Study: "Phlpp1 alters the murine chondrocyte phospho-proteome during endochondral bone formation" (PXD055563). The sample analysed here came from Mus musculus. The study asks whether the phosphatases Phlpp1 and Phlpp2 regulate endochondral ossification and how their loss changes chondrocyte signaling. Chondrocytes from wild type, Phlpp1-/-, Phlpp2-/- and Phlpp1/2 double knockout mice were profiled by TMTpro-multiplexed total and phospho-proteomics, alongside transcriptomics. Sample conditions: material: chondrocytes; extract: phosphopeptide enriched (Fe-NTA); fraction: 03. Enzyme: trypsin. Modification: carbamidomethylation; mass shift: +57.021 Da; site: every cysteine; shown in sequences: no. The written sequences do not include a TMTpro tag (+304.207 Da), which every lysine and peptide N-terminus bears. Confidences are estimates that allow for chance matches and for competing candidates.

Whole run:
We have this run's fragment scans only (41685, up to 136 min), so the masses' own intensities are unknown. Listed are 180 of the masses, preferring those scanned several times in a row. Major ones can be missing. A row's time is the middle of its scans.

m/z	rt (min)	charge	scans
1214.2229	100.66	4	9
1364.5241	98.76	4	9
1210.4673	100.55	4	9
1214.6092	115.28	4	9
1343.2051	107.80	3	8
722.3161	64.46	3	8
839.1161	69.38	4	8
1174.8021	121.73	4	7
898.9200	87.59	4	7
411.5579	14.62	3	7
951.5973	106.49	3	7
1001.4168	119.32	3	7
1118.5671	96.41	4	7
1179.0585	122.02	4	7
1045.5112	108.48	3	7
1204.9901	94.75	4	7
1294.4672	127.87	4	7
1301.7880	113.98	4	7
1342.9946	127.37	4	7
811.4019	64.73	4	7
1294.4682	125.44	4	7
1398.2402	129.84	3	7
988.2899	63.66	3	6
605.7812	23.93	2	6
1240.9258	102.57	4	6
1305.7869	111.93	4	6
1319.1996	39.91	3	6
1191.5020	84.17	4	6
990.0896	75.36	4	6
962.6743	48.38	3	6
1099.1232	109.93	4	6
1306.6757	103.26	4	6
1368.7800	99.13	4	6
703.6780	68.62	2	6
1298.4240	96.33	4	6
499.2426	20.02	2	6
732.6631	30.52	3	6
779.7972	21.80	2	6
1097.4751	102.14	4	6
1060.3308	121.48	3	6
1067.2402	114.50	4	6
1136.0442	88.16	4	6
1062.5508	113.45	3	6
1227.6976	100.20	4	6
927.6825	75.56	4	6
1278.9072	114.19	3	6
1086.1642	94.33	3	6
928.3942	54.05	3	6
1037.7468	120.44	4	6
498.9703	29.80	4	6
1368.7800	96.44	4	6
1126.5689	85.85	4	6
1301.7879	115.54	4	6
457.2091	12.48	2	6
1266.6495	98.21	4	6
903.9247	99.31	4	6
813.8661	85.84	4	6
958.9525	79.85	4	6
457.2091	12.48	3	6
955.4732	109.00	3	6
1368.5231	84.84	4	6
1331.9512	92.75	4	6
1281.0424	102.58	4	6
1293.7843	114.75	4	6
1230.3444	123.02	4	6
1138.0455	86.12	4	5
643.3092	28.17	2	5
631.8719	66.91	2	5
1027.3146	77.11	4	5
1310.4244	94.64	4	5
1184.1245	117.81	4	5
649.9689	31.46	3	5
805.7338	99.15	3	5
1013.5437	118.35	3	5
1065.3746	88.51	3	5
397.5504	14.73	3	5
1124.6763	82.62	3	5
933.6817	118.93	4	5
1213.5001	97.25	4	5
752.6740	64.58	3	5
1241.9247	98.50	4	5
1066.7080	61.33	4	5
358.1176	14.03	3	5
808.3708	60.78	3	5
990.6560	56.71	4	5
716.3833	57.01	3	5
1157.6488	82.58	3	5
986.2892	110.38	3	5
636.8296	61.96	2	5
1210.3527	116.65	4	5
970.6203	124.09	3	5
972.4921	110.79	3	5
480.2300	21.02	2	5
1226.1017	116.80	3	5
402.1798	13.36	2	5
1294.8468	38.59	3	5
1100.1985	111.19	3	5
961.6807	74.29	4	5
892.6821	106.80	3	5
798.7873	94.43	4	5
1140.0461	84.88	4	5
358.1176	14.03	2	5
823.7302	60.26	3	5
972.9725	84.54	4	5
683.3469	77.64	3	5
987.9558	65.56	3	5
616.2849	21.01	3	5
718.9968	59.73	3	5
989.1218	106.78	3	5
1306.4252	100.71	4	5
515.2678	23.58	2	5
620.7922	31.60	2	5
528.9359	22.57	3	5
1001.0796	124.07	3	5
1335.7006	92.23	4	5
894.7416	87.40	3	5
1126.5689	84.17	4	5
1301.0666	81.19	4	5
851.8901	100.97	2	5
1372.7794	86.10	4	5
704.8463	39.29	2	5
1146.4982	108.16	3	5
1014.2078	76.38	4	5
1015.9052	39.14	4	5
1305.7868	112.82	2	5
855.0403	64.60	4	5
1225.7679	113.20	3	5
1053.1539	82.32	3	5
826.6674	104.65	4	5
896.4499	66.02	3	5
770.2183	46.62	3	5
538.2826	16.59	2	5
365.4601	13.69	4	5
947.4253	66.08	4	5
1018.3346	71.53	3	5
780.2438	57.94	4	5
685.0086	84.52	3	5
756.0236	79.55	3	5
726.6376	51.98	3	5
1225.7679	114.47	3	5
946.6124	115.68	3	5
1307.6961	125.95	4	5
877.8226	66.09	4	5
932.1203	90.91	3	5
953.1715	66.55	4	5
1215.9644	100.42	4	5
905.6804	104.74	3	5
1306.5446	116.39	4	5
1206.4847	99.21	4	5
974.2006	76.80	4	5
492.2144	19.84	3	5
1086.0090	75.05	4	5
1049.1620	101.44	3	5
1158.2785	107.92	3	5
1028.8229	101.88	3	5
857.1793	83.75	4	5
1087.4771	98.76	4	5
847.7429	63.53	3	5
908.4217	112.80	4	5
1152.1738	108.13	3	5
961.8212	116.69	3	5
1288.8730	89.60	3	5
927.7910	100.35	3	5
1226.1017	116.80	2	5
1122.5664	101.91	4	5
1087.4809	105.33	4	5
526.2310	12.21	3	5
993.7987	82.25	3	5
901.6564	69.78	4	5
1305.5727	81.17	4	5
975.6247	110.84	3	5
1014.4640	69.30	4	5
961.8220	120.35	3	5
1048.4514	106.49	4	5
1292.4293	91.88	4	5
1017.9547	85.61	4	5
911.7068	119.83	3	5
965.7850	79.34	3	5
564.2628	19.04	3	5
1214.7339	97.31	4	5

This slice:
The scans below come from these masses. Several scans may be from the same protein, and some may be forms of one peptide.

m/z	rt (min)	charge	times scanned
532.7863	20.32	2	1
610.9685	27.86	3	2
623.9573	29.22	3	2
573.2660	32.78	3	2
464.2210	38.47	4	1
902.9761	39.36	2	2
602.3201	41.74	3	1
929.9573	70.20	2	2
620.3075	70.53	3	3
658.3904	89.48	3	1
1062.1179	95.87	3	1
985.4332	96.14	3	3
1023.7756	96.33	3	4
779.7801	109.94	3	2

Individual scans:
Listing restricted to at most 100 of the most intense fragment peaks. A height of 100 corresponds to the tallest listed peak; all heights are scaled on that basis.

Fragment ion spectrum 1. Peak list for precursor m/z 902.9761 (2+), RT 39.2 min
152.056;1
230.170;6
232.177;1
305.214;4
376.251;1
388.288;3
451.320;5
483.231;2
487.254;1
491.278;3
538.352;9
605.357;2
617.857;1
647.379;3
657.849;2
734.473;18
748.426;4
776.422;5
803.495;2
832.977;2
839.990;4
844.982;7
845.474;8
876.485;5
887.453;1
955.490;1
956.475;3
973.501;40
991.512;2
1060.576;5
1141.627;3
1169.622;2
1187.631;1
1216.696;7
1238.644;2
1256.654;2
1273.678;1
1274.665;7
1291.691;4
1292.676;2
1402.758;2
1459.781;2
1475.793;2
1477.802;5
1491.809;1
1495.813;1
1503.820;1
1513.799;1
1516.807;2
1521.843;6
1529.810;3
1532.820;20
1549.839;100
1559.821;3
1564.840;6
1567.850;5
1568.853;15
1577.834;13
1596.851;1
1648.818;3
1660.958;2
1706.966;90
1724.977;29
Putative peptide: ADREQS(+79.97)PVSK
Confidence: firm, 99%
Explained peaks:
cleaved tag: 305.21
b1: 376.25
y1: 451.32
b6-H3PO4 2+: 487.25
b2: 491.28
y2: 538.35
b3: 647.38
y4: 734.47
a4: 748.43
b4: 776.42
y5-H3PO4: 803.50
b5-NH3: 887.45
b6-H3PO4: 973.50
b8-H3PO4: 1169.62
y8-H3PO4: 1216.70
b9-H3PO4: 1256.65

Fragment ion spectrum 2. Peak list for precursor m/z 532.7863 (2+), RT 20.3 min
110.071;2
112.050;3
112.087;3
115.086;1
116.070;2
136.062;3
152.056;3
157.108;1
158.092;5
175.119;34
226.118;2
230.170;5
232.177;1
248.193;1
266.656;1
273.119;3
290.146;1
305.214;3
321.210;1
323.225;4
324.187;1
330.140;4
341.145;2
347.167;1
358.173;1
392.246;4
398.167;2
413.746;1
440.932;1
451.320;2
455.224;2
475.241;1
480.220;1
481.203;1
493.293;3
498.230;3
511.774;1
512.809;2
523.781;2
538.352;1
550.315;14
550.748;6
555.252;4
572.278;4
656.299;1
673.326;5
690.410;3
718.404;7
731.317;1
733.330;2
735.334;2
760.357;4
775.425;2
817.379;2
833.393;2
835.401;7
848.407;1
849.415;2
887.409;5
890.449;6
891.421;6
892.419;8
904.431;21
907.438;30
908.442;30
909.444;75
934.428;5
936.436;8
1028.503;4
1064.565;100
Putative peptide: STGPAGDR
Confidence: firm, 99%
Explained peaks:
Imm-R-NH3: 112.09
y1-H2O: 157.11
y1-NH3: 158.09
y1: 175.12
internal GPA: 226.12
y2-NH3: 273.12
y2: 290.15
cleaved tag: 305.21
y3-NH3: 330.14
internal PAGD: 341.15
y3: 347.17
b1: 392.25
b2: 493.29
y5-NH3: 498.23
parent-H2O 2+: 523.78
b3: 550.32
y6-NH3: 555.25
y6: 572.28
y7-NH3: 656.30
y7: 673.33
a5: 690.41
b5: 718.40
b6: 775.43
b7: 890.45
parent: 1064.57

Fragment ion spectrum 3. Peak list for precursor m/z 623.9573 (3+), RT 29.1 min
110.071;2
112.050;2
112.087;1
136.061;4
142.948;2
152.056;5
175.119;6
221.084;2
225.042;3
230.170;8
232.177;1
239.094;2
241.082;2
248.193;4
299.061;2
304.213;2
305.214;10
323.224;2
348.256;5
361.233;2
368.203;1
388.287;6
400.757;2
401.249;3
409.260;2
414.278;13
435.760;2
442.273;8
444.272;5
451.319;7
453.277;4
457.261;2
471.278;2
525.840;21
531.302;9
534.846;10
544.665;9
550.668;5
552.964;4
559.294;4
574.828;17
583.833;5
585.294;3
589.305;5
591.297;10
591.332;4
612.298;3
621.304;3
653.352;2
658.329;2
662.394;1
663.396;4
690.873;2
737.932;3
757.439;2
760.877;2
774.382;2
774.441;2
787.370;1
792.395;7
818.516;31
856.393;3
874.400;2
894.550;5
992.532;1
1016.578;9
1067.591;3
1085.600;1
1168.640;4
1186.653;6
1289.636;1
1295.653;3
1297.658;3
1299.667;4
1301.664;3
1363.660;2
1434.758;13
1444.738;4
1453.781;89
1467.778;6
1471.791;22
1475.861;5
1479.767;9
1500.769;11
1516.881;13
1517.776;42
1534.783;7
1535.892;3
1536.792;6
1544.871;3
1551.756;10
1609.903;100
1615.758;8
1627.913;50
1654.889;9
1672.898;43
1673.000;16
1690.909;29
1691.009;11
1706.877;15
Putative peptide: HM(+15.99)S(+79.97)ES(+79.97)PNRK
Confidence: good, 90%
Explained peaks:
Imm-H: 110.07
Imm-R-NH3: 112.09
y2 2+: 304.21
cleaved tag: 305.21
y3 2+: 361.23
y4-NH3 2+: 401.25
a1: 414.28
b1: 442.27
y5-H3PO4 2+: 444.27
y1: 451.32
b2: 589.31
parent-H3PO4 3+: 591.30
b3-H3PO4: 658.33
b4-H3PO4: 787.37
y4: 818.52
y6-H3PO4: 1016.58

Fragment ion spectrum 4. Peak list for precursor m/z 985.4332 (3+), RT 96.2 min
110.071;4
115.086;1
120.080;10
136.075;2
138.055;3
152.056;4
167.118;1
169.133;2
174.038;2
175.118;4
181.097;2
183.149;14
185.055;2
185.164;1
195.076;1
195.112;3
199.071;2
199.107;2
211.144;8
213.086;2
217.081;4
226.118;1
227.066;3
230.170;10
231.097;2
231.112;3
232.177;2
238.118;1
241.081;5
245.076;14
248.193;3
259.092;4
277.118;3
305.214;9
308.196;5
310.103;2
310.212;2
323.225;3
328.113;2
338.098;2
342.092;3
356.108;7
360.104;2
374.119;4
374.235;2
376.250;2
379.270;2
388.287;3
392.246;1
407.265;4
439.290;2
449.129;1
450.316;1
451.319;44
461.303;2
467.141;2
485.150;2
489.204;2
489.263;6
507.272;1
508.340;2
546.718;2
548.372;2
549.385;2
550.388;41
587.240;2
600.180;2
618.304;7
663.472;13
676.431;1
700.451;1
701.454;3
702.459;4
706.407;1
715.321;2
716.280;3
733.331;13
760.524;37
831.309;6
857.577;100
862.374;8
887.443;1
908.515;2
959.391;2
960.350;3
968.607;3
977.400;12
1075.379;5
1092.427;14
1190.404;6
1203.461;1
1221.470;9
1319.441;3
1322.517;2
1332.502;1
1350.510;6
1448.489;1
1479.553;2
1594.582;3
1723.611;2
Putative peptide: S(+79.97)DEDEDDEEEDEFEPPIVK
Confidence: firm, 99%
Explained peaks:
Imm-F: 120.08
internal PP-CO: 167.12
internal PI-CO: 183.15
internal PP: 195.11
internal PI: 211.14
internal DE-CO: 217.08
internal DE-H2O: 227.07
internal EE-CO: 231.10
internal EE-H2O: 241.08
internal DE: 245.08
internal EE: 259.09
internal EF: 277.12
cleaved tag: 305.21
internal PPI: 308.20
internal PIV: 310.21
internal DED-H2O: 342.09
internal EDE-H2O: 356.11
internal DED: 360.10
internal EDE: 374.12
internal PPIV: 407.27
y1: 451.32
b2-H3PO4: 489.26
y2: 550.39
b2: 587.24
b3-H3PO4: 618.30
y3: 663.47
b3: 716.28
b4-H3PO4: 733.33
y4: 760.52
b4: 831.31
y5: 857.58
b5-H3PO4: 862.37
b5: 960.35
y6-H2O: 968.61
b6-H3PO4: 977.40
b6: 1075.38
b7-H3PO4: 1092.43
b7: 1190.40
b8-H3PO4: 1221.47
b8: 1319.44
b9-H3PO4: 1350.51
b9: 1448.49
b10-H3PO4: 1479.55
b11-H3PO4: 1594.58
b12-H3PO4: 1723.61

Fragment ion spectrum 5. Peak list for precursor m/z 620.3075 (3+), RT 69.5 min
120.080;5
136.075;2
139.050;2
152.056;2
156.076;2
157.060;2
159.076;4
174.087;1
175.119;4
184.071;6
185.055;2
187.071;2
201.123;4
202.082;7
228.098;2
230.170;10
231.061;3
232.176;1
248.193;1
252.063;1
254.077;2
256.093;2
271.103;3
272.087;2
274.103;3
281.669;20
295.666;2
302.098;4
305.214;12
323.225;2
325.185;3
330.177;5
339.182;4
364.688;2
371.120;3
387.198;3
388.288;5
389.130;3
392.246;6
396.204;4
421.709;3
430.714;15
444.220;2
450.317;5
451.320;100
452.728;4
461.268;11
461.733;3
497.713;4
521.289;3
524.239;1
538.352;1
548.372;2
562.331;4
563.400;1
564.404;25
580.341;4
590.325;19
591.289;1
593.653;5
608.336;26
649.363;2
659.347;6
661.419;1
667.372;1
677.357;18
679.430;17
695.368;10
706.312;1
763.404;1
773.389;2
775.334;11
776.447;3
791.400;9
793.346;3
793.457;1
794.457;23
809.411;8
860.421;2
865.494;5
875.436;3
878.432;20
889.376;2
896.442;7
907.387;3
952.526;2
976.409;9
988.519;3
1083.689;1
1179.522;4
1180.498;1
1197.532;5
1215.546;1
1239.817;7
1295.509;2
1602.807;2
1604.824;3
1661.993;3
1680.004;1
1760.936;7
Putative peptide: SS(+79.97)FSNSADDIK
Confidence: firm, 98%
Explained peaks:
Imm-F: 120.08
internal SA: 159.08
internal SN-CO: 174.09
internal SN-H2O: 184.07
internal AD: 187.07
internal SN: 202.08
internal DD: 231.06
internal SAD-H2O: 256.09
internal SAD: 274.10
internal ADD: 302.10
cleaved tag: 305.21
internal SADD: 389.13
b1: 392.25
y1: 451.32
b2-H3PO4: 461.27
y2: 564.40
b3-H3PO4: 608.34
y3-H2O: 661.42
y3: 679.43
b4-H3PO4: 695.37
b3: 706.31
b4-H2O: 775.33
y4-H2O: 776.45
b4: 793.35
y4: 794.46
b5-H3PO4: 809.41
y5: 865.49
b5-H2O: 889.38
b6-H3PO4: 896.44
b5: 907.39
y6: 952.53
b6-H2O: 976.41
b9-H3PO4: 1197.53
b9: 1295.51

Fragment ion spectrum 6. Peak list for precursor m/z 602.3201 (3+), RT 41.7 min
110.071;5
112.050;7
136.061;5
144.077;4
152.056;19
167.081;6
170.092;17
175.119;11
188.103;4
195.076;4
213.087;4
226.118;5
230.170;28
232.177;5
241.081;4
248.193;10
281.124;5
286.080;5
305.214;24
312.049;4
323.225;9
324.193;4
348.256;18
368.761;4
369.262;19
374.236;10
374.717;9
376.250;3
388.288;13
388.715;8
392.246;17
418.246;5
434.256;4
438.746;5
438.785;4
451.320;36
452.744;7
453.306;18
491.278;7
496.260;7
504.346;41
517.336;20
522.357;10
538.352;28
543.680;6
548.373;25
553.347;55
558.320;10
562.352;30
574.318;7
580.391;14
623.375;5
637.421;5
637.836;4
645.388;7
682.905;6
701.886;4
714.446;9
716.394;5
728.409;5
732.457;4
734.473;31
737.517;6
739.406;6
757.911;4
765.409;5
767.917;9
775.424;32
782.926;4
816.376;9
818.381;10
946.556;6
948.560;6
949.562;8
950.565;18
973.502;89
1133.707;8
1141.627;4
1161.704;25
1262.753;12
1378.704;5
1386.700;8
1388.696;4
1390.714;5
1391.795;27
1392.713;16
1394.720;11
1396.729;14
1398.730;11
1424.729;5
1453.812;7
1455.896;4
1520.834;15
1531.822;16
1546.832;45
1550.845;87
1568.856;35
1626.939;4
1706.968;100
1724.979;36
Same neutral mass as scan 1, at another charge, but 2 min later. The peaks in common include that scan's b1, b2, y1, y2 and y4.
Putative peptide: ADREQS(+79.97)PVSK
Confidence: firm, 99%
Explained peaks:
cleaved tag: 305.21
b3 2+: 324.19
a1: 348.26
b1: 376.25
b4 2+: 388.72
y1: 451.32
b5 2+: 452.74
b2: 491.28
y2: 538.35
y3: 637.42
y4: 734.47
b6-H3PO4: 973.50

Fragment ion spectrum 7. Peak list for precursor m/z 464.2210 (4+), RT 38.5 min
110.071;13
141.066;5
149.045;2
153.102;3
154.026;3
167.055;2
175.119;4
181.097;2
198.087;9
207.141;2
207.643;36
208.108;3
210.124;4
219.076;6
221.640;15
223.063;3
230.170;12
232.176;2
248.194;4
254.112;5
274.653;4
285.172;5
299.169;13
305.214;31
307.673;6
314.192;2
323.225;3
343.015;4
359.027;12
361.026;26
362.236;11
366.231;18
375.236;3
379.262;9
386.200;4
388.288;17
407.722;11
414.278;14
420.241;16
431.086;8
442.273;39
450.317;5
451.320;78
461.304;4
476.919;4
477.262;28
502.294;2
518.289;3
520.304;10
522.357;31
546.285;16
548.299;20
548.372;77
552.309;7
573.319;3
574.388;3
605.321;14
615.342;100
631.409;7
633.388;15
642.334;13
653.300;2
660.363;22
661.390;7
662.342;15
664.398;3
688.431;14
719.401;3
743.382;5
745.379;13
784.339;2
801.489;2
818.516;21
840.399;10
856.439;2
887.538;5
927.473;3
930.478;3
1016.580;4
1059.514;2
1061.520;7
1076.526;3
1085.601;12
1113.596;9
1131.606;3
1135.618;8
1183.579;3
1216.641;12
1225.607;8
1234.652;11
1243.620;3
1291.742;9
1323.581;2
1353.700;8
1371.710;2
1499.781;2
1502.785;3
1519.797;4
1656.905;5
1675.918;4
Compared with scan 3, the neutral mass is about 16.00 Da lighter. Recurring here: that scan's b1, y1 and y4. Shifted by that mass: that scan's b2 to 573.32.
Putative peptide: HMS(+79.97)ES(+79.97)PNRK
Confidence: firm, 99%
Explained peaks:
Imm-H: 110.07
b1 2+: 221.64
cleaved tag: 305.21
a1: 414.28
b1: 442.27
y1: 451.32
b2: 573.32
b3-H3PO4: 642.33
y4-NH3: 801.49
y4: 818.52
y5-H3PO4: 887.54
y6-H3PO4: 1016.58
y7-H3PO4: 1183.58

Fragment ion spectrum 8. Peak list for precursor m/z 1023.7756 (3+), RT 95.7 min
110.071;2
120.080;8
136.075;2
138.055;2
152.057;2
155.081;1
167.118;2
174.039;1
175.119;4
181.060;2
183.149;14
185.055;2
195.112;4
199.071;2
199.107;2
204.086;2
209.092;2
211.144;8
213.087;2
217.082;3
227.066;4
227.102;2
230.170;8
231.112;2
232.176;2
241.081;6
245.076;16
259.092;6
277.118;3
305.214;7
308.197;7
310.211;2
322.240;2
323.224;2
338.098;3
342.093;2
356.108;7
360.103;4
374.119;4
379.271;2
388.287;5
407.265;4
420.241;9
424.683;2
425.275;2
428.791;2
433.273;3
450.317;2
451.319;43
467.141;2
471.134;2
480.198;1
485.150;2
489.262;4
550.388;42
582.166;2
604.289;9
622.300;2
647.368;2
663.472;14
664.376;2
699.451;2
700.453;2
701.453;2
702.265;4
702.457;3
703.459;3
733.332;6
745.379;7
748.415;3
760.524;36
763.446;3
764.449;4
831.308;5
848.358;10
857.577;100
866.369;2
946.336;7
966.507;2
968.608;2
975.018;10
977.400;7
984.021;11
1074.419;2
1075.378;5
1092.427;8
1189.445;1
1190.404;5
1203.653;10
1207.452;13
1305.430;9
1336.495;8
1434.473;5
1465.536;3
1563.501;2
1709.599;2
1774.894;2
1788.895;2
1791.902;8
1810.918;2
Compared with scan 4, the neutral mass is about 115.03 Da heavier. The peaks in common include that scan's y1, y2, y3, y4 and y5. Shifted by that mass: that scan's b2 to 702.27 (b3 here), b3 to 831.31 (b4 here), b4 to 946.34 (b5 here), b5 to 1075.38 (b6 here), b6 to 1190.40 (b7 here).
Putative peptide: DS(+79.97)DEDEDDEEEDEFEPPIVK
Confidence: firm, 99%
Explained peaks:
Imm-F: 120.08
internal PP-CO: 167.12
internal PI-CO: 183.15
internal PP: 195.11
internal EP-CO: 199.11
internal EP-H2O: 209.09
internal PI: 211.14
internal DE-CO: 217.08
internal DE-H2O: 227.07
internal EP: 227.10
internal EE-H2O: 241.08
internal DE: 245.08
internal EE: 259.09
internal EF: 277.12
cleaved tag: 305.21
internal PPI: 308.20
internal PIV: 310.21
internal DED-H2O: 342.09
internal EDE-H2O: 356.11
internal DED: 360.10
internal EDE: 374.12
internal PPIV: 407.27
b1: 420.24
y1: 451.32
b2-H3PO4: 489.26
y2: 550.39
b3-H3PO4: 604.29
y3: 663.47
b3: 702.27
b4-H3PO4: 733.33
y4: 760.52
b4: 831.31
b5-H3PO4: 848.36
y5: 857.58
b5: 946.34
y6-H2O: 968.61
b6-H3PO4: 977.40
b6: 1075.38
b7-H3PO4: 1092.43
b7: 1190.40
b8-H3PO4: 1207.45
b8: 1305.43
b9-H3PO4: 1336.50
b9: 1434.47
b10-H3PO4: 1465.54
b12-H3PO4: 1709.60

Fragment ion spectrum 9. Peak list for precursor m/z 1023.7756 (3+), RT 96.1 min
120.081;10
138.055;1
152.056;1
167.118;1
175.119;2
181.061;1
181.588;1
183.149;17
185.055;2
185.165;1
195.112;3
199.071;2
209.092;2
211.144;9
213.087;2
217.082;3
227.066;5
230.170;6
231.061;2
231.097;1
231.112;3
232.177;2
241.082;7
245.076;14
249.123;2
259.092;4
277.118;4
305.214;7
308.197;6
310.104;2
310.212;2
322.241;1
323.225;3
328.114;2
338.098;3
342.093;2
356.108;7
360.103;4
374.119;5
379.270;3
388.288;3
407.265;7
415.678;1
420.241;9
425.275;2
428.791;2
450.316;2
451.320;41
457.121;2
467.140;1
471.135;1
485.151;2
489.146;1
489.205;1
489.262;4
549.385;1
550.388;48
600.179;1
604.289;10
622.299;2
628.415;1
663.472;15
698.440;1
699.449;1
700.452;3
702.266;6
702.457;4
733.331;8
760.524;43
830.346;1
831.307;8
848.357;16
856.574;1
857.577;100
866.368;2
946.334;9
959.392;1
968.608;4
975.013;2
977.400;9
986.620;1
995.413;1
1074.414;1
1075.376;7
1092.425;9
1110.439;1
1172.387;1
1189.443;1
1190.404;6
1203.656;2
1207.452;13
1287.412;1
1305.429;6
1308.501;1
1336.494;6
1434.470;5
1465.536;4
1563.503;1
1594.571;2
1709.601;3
Same precursor as scan 8 and at about the same time. The peaks in common include that scan's b7, b8, b9, y1, y2, y3, y4 and y5.
Putative peptide: DS(+79.97)DEDEDDEEEDEFEPPIVK
Confidence: firm, 99%
Explained peaks:
Imm-F: 120.08
internal PP-CO: 167.12
internal PI-CO: 183.15
internal PP: 195.11
internal PI: 211.14
internal DE-CO: 217.08
internal DE-H2O: 227.07
internal DD: 231.06
internal EE-CO: 231.10
internal EE-H2O: 241.08
internal DE: 245.08
internal EF-CO: 249.12
internal EE: 259.09
internal EF: 277.12
cleaved tag: 305.21
internal PPI: 308.20
internal PIV: 310.21
internal DED-H2O: 342.09
internal EDE-H2O: 356.11
internal DED: 360.10
internal EDE: 374.12
internal PPIV: 407.27
b1: 420.24
y1: 451.32
internal DEDE: 489.15
b2-H3PO4: 489.26
y2: 550.39
b3-H3PO4: 604.29
y3: 663.47
b3: 702.27
b4-H3PO4: 733.33
y4: 760.52
b4: 831.31
b5-H3PO4: 848.36
y5: 857.58
b5: 946.33
y6-H2O: 968.61
b6-H3PO4: 977.40
y6: 986.62
b6: 1075.38
b7-H3PO4: 1092.43
b7-H2O: 1172.39
b7: 1190.40
b8-H3PO4: 1207.45
b8-H2O: 1287.41
b8: 1305.43
b9-H3PO4: 1336.49
b9: 1434.47
b10-H3PO4: 1465.54
b10: 1563.50
b11-H3PO4: 1594.57
b12-H3PO4: 1709.60

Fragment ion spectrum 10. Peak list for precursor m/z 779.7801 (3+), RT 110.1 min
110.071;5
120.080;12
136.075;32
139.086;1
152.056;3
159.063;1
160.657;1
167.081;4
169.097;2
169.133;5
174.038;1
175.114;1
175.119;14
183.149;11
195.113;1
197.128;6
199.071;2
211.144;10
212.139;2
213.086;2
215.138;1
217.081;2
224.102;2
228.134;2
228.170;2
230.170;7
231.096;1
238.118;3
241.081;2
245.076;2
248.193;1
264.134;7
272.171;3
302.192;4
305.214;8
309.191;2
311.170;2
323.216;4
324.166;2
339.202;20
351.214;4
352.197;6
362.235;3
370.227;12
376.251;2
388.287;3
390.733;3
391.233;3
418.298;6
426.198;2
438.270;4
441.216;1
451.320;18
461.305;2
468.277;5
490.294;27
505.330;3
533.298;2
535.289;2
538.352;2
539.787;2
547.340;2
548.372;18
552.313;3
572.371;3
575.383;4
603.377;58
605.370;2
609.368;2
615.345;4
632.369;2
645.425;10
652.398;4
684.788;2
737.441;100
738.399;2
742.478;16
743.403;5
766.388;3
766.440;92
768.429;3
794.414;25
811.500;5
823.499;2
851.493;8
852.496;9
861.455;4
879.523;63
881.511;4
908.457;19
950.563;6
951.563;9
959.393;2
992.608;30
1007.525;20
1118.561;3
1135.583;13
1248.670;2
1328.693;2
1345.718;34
Putative peptide: GQIYILPIQVNPVNDPPR
Confidence: firm, 99%
Explained peaks:
Imm-Y: 136.08
internal PV-CO: 169.13
y1: 175.12
internal LP-CO: 183.15
internal PP: 195.11
internal PV: 197.13
internal LP: 211.14
internal DP: 213.09
internal QV: 228.13
y2: 272.17
cleaved tag: 305.21
internal VNP: 311.17
internal PIQ: 339.20
y3-H2O: 351.21
y3-NH3: 352.20
b1: 362.24
internal PVND: 426.20
internal PIQV: 438.27
b2: 490.29
internal PIQVN: 552.31
a3: 575.38
b3: 603.38
b4: 766.44
y7: 794.41
b5: 879.52
y8: 908.46
b6: 992.61
y9: 1007.53
y10-NH3: 1118.56
y10: 1135.58
y11: 1248.67
y12-NH3: 1328.69
y12: 1345.72

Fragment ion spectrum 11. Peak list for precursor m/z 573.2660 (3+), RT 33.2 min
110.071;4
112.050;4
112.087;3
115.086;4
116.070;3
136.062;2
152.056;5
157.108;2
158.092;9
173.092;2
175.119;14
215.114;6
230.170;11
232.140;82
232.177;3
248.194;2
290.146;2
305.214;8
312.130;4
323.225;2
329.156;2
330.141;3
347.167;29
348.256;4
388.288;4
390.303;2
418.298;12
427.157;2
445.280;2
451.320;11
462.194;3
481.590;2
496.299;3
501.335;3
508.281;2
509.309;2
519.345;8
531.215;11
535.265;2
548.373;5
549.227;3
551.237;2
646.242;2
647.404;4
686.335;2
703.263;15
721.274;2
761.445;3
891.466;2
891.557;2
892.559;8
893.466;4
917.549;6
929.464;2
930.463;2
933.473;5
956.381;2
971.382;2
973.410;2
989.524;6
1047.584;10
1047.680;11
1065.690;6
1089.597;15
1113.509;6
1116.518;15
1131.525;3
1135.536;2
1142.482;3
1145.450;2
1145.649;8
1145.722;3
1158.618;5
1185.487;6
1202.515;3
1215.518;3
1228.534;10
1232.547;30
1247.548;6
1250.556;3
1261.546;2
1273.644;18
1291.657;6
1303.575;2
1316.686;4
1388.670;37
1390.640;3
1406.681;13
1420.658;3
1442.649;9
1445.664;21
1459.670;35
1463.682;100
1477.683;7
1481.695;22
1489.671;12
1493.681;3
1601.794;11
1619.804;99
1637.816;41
Putative peptide: LTQNRGDS(+79.97)DDGR
Confidence: firm, 99%
Explained peaks:
Imm-R-NH3: 112.09
y1-H2O: 157.11
y1-NH3: 158.09
y1: 175.12
y2-NH3: 215.11
y2: 232.14
cleaved tag: 305.21
y3-H2O: 329.16
y3-NH3: 330.14
y3: 347.17
a1: 390.30
b1: 418.30
y4: 462.19
b2-H2O: 501.34
b2: 519.35
y5-H3PO4: 531.22
y10-H3PO4 2+: 551.24
y6-H3PO4: 646.24
b3: 647.40
y7-H3PO4: 703.26
b4: 761.45
b5: 917.55
y9-H3PO4: 973.41
b7: 1089.60
b8-H3PO4: 1158.62
y11-H3PO4: 1202.52
b9-H3PO4: 1273.64
b10-H3PO4: 1388.67

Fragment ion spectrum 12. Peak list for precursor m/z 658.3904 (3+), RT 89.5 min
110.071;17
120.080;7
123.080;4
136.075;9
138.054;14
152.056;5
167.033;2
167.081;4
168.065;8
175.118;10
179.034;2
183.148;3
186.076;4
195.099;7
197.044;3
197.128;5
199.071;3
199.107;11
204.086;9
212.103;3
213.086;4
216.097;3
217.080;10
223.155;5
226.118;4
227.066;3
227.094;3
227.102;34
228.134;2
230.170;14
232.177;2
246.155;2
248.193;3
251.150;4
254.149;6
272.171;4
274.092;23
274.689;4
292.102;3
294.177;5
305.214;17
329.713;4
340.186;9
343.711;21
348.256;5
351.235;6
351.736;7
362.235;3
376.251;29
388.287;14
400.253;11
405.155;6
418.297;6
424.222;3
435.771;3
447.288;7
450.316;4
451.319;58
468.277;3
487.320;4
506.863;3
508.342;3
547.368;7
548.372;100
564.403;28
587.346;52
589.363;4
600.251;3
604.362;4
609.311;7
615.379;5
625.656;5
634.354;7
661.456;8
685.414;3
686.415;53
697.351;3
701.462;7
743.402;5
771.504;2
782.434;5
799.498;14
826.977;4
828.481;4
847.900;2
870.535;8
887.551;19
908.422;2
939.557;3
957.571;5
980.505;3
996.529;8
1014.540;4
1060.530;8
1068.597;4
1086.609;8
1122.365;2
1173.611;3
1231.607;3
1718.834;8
Putative peptide: APNVLASEPEIPK
Confidence: firm, 99%
Explained peaks:
internal SE-H2O: 199.07
internal EP-CO: 199.11
internal PN: 212.10
internal SE: 217.08
internal EP: 227.10
y2 2+: 274.69
cleaved tag: 305.21
internal PEI: 340.19
a1: 348.26
b1: 376.25
y5-NH3 2+: 435.77
y1: 451.32
y2: 548.37
b3: 587.35
y3: 661.46
b4: 686.42
a5: 771.50
b5: 799.50
b6: 870.54
y5: 887.55
b7-H2O: 939.56
b7: 957.57
b8-H2O: 1068.60
b8: 1086.61

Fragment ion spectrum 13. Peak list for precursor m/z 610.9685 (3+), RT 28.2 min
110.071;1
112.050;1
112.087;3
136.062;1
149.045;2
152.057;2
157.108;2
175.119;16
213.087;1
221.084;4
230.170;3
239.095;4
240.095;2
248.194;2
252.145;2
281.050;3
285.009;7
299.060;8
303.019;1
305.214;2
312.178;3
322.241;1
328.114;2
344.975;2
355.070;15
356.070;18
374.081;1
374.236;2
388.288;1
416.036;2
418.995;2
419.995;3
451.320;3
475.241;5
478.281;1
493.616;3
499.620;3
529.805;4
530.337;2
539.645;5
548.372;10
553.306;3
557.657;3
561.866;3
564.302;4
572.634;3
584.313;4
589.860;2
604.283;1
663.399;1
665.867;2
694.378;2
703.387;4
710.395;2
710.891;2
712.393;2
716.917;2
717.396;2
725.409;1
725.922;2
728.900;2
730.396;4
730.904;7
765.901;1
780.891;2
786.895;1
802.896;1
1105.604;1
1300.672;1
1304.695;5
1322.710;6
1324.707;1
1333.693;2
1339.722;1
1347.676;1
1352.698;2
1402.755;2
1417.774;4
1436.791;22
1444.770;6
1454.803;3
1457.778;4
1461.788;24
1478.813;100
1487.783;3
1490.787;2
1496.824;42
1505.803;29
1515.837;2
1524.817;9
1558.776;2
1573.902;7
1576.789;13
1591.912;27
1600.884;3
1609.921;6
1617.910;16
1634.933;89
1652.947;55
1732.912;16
Putative peptide: S(+79.97)RS(+79.97)KEYHR
Confidence: good, 90%
Explained peaks:
Imm-H: 110.07
Imm-R-NH3: 112.09
y1-H2O: 157.11
y1: 175.12
cleaved tag: 305.21
y2: 312.18
y3: 475.24
b2-H3PO4: 530.34
y6-H3PO4 2+: 553.31
y4: 604.28
y6-H3PO4: 1105.60
b7-H3PO4: 1558.78

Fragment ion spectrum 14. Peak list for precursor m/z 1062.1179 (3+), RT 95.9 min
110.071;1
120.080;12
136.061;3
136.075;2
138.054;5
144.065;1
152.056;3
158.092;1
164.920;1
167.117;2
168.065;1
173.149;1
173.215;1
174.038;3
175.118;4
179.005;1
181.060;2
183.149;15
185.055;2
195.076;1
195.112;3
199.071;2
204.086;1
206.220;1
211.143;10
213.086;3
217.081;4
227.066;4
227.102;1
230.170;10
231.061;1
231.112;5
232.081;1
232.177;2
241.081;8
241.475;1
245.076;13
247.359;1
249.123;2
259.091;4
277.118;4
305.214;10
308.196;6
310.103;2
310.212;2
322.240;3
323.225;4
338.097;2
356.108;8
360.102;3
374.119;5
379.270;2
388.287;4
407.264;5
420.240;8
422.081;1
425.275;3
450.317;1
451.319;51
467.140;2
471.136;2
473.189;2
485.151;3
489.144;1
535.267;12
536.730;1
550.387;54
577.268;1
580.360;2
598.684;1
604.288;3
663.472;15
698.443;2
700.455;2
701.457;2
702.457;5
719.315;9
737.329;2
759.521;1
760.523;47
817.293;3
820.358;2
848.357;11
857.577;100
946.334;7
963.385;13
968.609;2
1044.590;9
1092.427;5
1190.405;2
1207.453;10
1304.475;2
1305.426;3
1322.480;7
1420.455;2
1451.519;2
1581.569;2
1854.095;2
Relative to scan 8, this peptide measures about 115.03 Da heavier. Shared peaks include that scan's b1, y1, y2, y3, y4 and y5. Shifted by that mass: that scan's b3 to 817.29 (b4 here), b4 to 946.33 (b5 here), b6 to 1190.41 (b7 here), b7 to 1305.43 (b8 here), b8 to 1420.46 (b9 here).
Putative peptide: DDS(+79.97)DEDEDDEEEDEFEPPIVK
Confidence: firm, 99%
Explained peaks:
Imm-F: 120.08
internal PP-CO: 167.12
internal PI-CO: 183.15
internal PP: 195.11
internal PI: 211.14
internal DE-CO: 217.08
internal DE-H2O: 227.07
internal EP: 227.10
internal DD: 231.06
internal EE-H2O: 241.08
internal DE: 245.08
internal EF-CO: 249.12
internal EE: 259.09
internal EF: 277.12
cleaved tag: 305.21
internal PPI: 308.20
internal PIV: 310.21
internal EDE-H2O: 356.11
internal DED: 360.10
internal EDE: 374.12
internal PPIV: 407.26
b1: 420.24
y1: 451.32
internal DEDE: 489.14
b2: 535.27
y2: 550.39
b3-H3PO4: 604.29
y3: 663.47
b4-H3PO4: 719.32
y4: 760.52
b4: 817.29
b5-H3PO4: 848.36
y5: 857.58
b5: 946.33
b6-H3PO4: 963.39
y6-H2O: 968.61
b7-H3PO4: 1092.43
b7: 1190.41
b8-H3PO4: 1207.45
b8: 1305.43
b9-H3PO4: 1322.48
b9: 1420.46
b10-H3PO4: 1451.52

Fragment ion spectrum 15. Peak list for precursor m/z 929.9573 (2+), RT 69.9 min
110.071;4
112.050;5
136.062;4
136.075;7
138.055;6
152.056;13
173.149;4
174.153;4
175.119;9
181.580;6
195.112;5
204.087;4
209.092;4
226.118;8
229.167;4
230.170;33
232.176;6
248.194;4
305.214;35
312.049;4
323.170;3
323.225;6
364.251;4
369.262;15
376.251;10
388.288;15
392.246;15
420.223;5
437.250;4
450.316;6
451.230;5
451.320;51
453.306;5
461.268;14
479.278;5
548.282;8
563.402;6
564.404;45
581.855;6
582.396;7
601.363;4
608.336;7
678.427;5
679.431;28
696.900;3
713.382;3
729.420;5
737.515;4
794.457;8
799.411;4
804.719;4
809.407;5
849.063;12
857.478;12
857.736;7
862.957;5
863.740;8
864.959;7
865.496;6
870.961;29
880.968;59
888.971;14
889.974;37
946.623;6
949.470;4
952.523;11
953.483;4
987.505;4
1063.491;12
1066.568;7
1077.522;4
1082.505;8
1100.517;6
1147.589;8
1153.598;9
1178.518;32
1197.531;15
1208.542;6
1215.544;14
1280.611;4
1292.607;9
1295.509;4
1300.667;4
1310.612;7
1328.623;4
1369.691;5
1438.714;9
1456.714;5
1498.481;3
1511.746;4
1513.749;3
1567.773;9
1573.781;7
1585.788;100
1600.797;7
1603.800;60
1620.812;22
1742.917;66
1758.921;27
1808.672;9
Same neutral mass as scan 5, in a different charge state and at about the same time. Recurring here: that scan's b1, b9, y1, y2, y3, y4, y5 and y6.
Putative peptide: SS(+79.97)FSNSADDIK
Confidence: fair, 80%
Not ruled out: SSFS(+79.97)NSADDIK [speculative, 15%]
Positional isomers that this scan does not fully resolve.
Explained peaks (first sequence):
cleaved tag: 305.21
a1: 364.25
b1: 392.25
y1: 451.32
b2-H3PO4: 461.27
y2: 564.40
b3-H3PO4: 608.34
y3: 679.43
y4: 794.46
b5-H3PO4: 809.41
y5: 865.50
parent-H3PO4 2+: 880.97
y6: 952.52
y7: 1066.57
b8-H3PO4: 1082.51
y8: 1153.60
b9-H3PO4: 1197.53
b9: 1295.51
y9: 1300.67
b10-H3PO4: 1310.61
y10-H3PO4: 1369.69

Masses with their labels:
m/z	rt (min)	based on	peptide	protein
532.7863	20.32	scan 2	STGPAGDR	Cspg4
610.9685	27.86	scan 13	S(+79.97)RS(+79.97)KEYHR	Ppig
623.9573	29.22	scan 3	HM(+15.99)S(+79.97)ES(+79.97)PNRK	Ppig
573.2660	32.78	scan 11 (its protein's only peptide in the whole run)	LTQNRGDS(+79.97)DDGR	Protein Njmu-R1 (Q9CYI0) (rests on one peptide)
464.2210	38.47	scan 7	HMS(+79.97)ES(+79.97)PNRK	Ppig
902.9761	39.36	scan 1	ADREQS(+79.97)PVSK	Ppig
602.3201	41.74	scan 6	ADREQS(+79.97)PVSK	Ppig
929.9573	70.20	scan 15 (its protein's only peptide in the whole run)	SS(+79.97)FSNSADDIK (site uncertain)	Cbx5 (rests on one peptide)
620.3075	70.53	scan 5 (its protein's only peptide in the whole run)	SS(+79.97)FSNSADDIK	Cbx5 (rests on one peptide)
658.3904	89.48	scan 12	APNVLASEPEIPK	Ak2
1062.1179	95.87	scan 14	DDS(+79.97)DEDEDDEEEDEFEPPIVK	Ncl
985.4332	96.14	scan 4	S(+79.97)DEDEDDEEEDEFEPPIVK	Ncl
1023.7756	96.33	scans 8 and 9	DS(+79.97)DEDEDDEEEDEFEPPIVK	Ncl
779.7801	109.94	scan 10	GQIYILPIQVNPVNDPPR	Cspg4

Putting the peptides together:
- Scans 1, 3, 6, 7 and 13: 3 peptides of Peptidyl-prolyl cis-trans isomerase G (Ppig, A2AR02). These scans cover residues 409-417, 584-591 and 680-689 of its 752 residues.
- Scans 2 and 10: 2 peptides of Chondroitin sulfate proteoglycan 4 (Cspg4, Q8VHY0). These scans cover residues 538-555 and 2139-2146 of its 2327 residues.
- Scans 4, 8, 9 and 14: 3 peptides of Nucleolin (Ncl, P09405). These scans cover residues 155-175 of its 707 residues.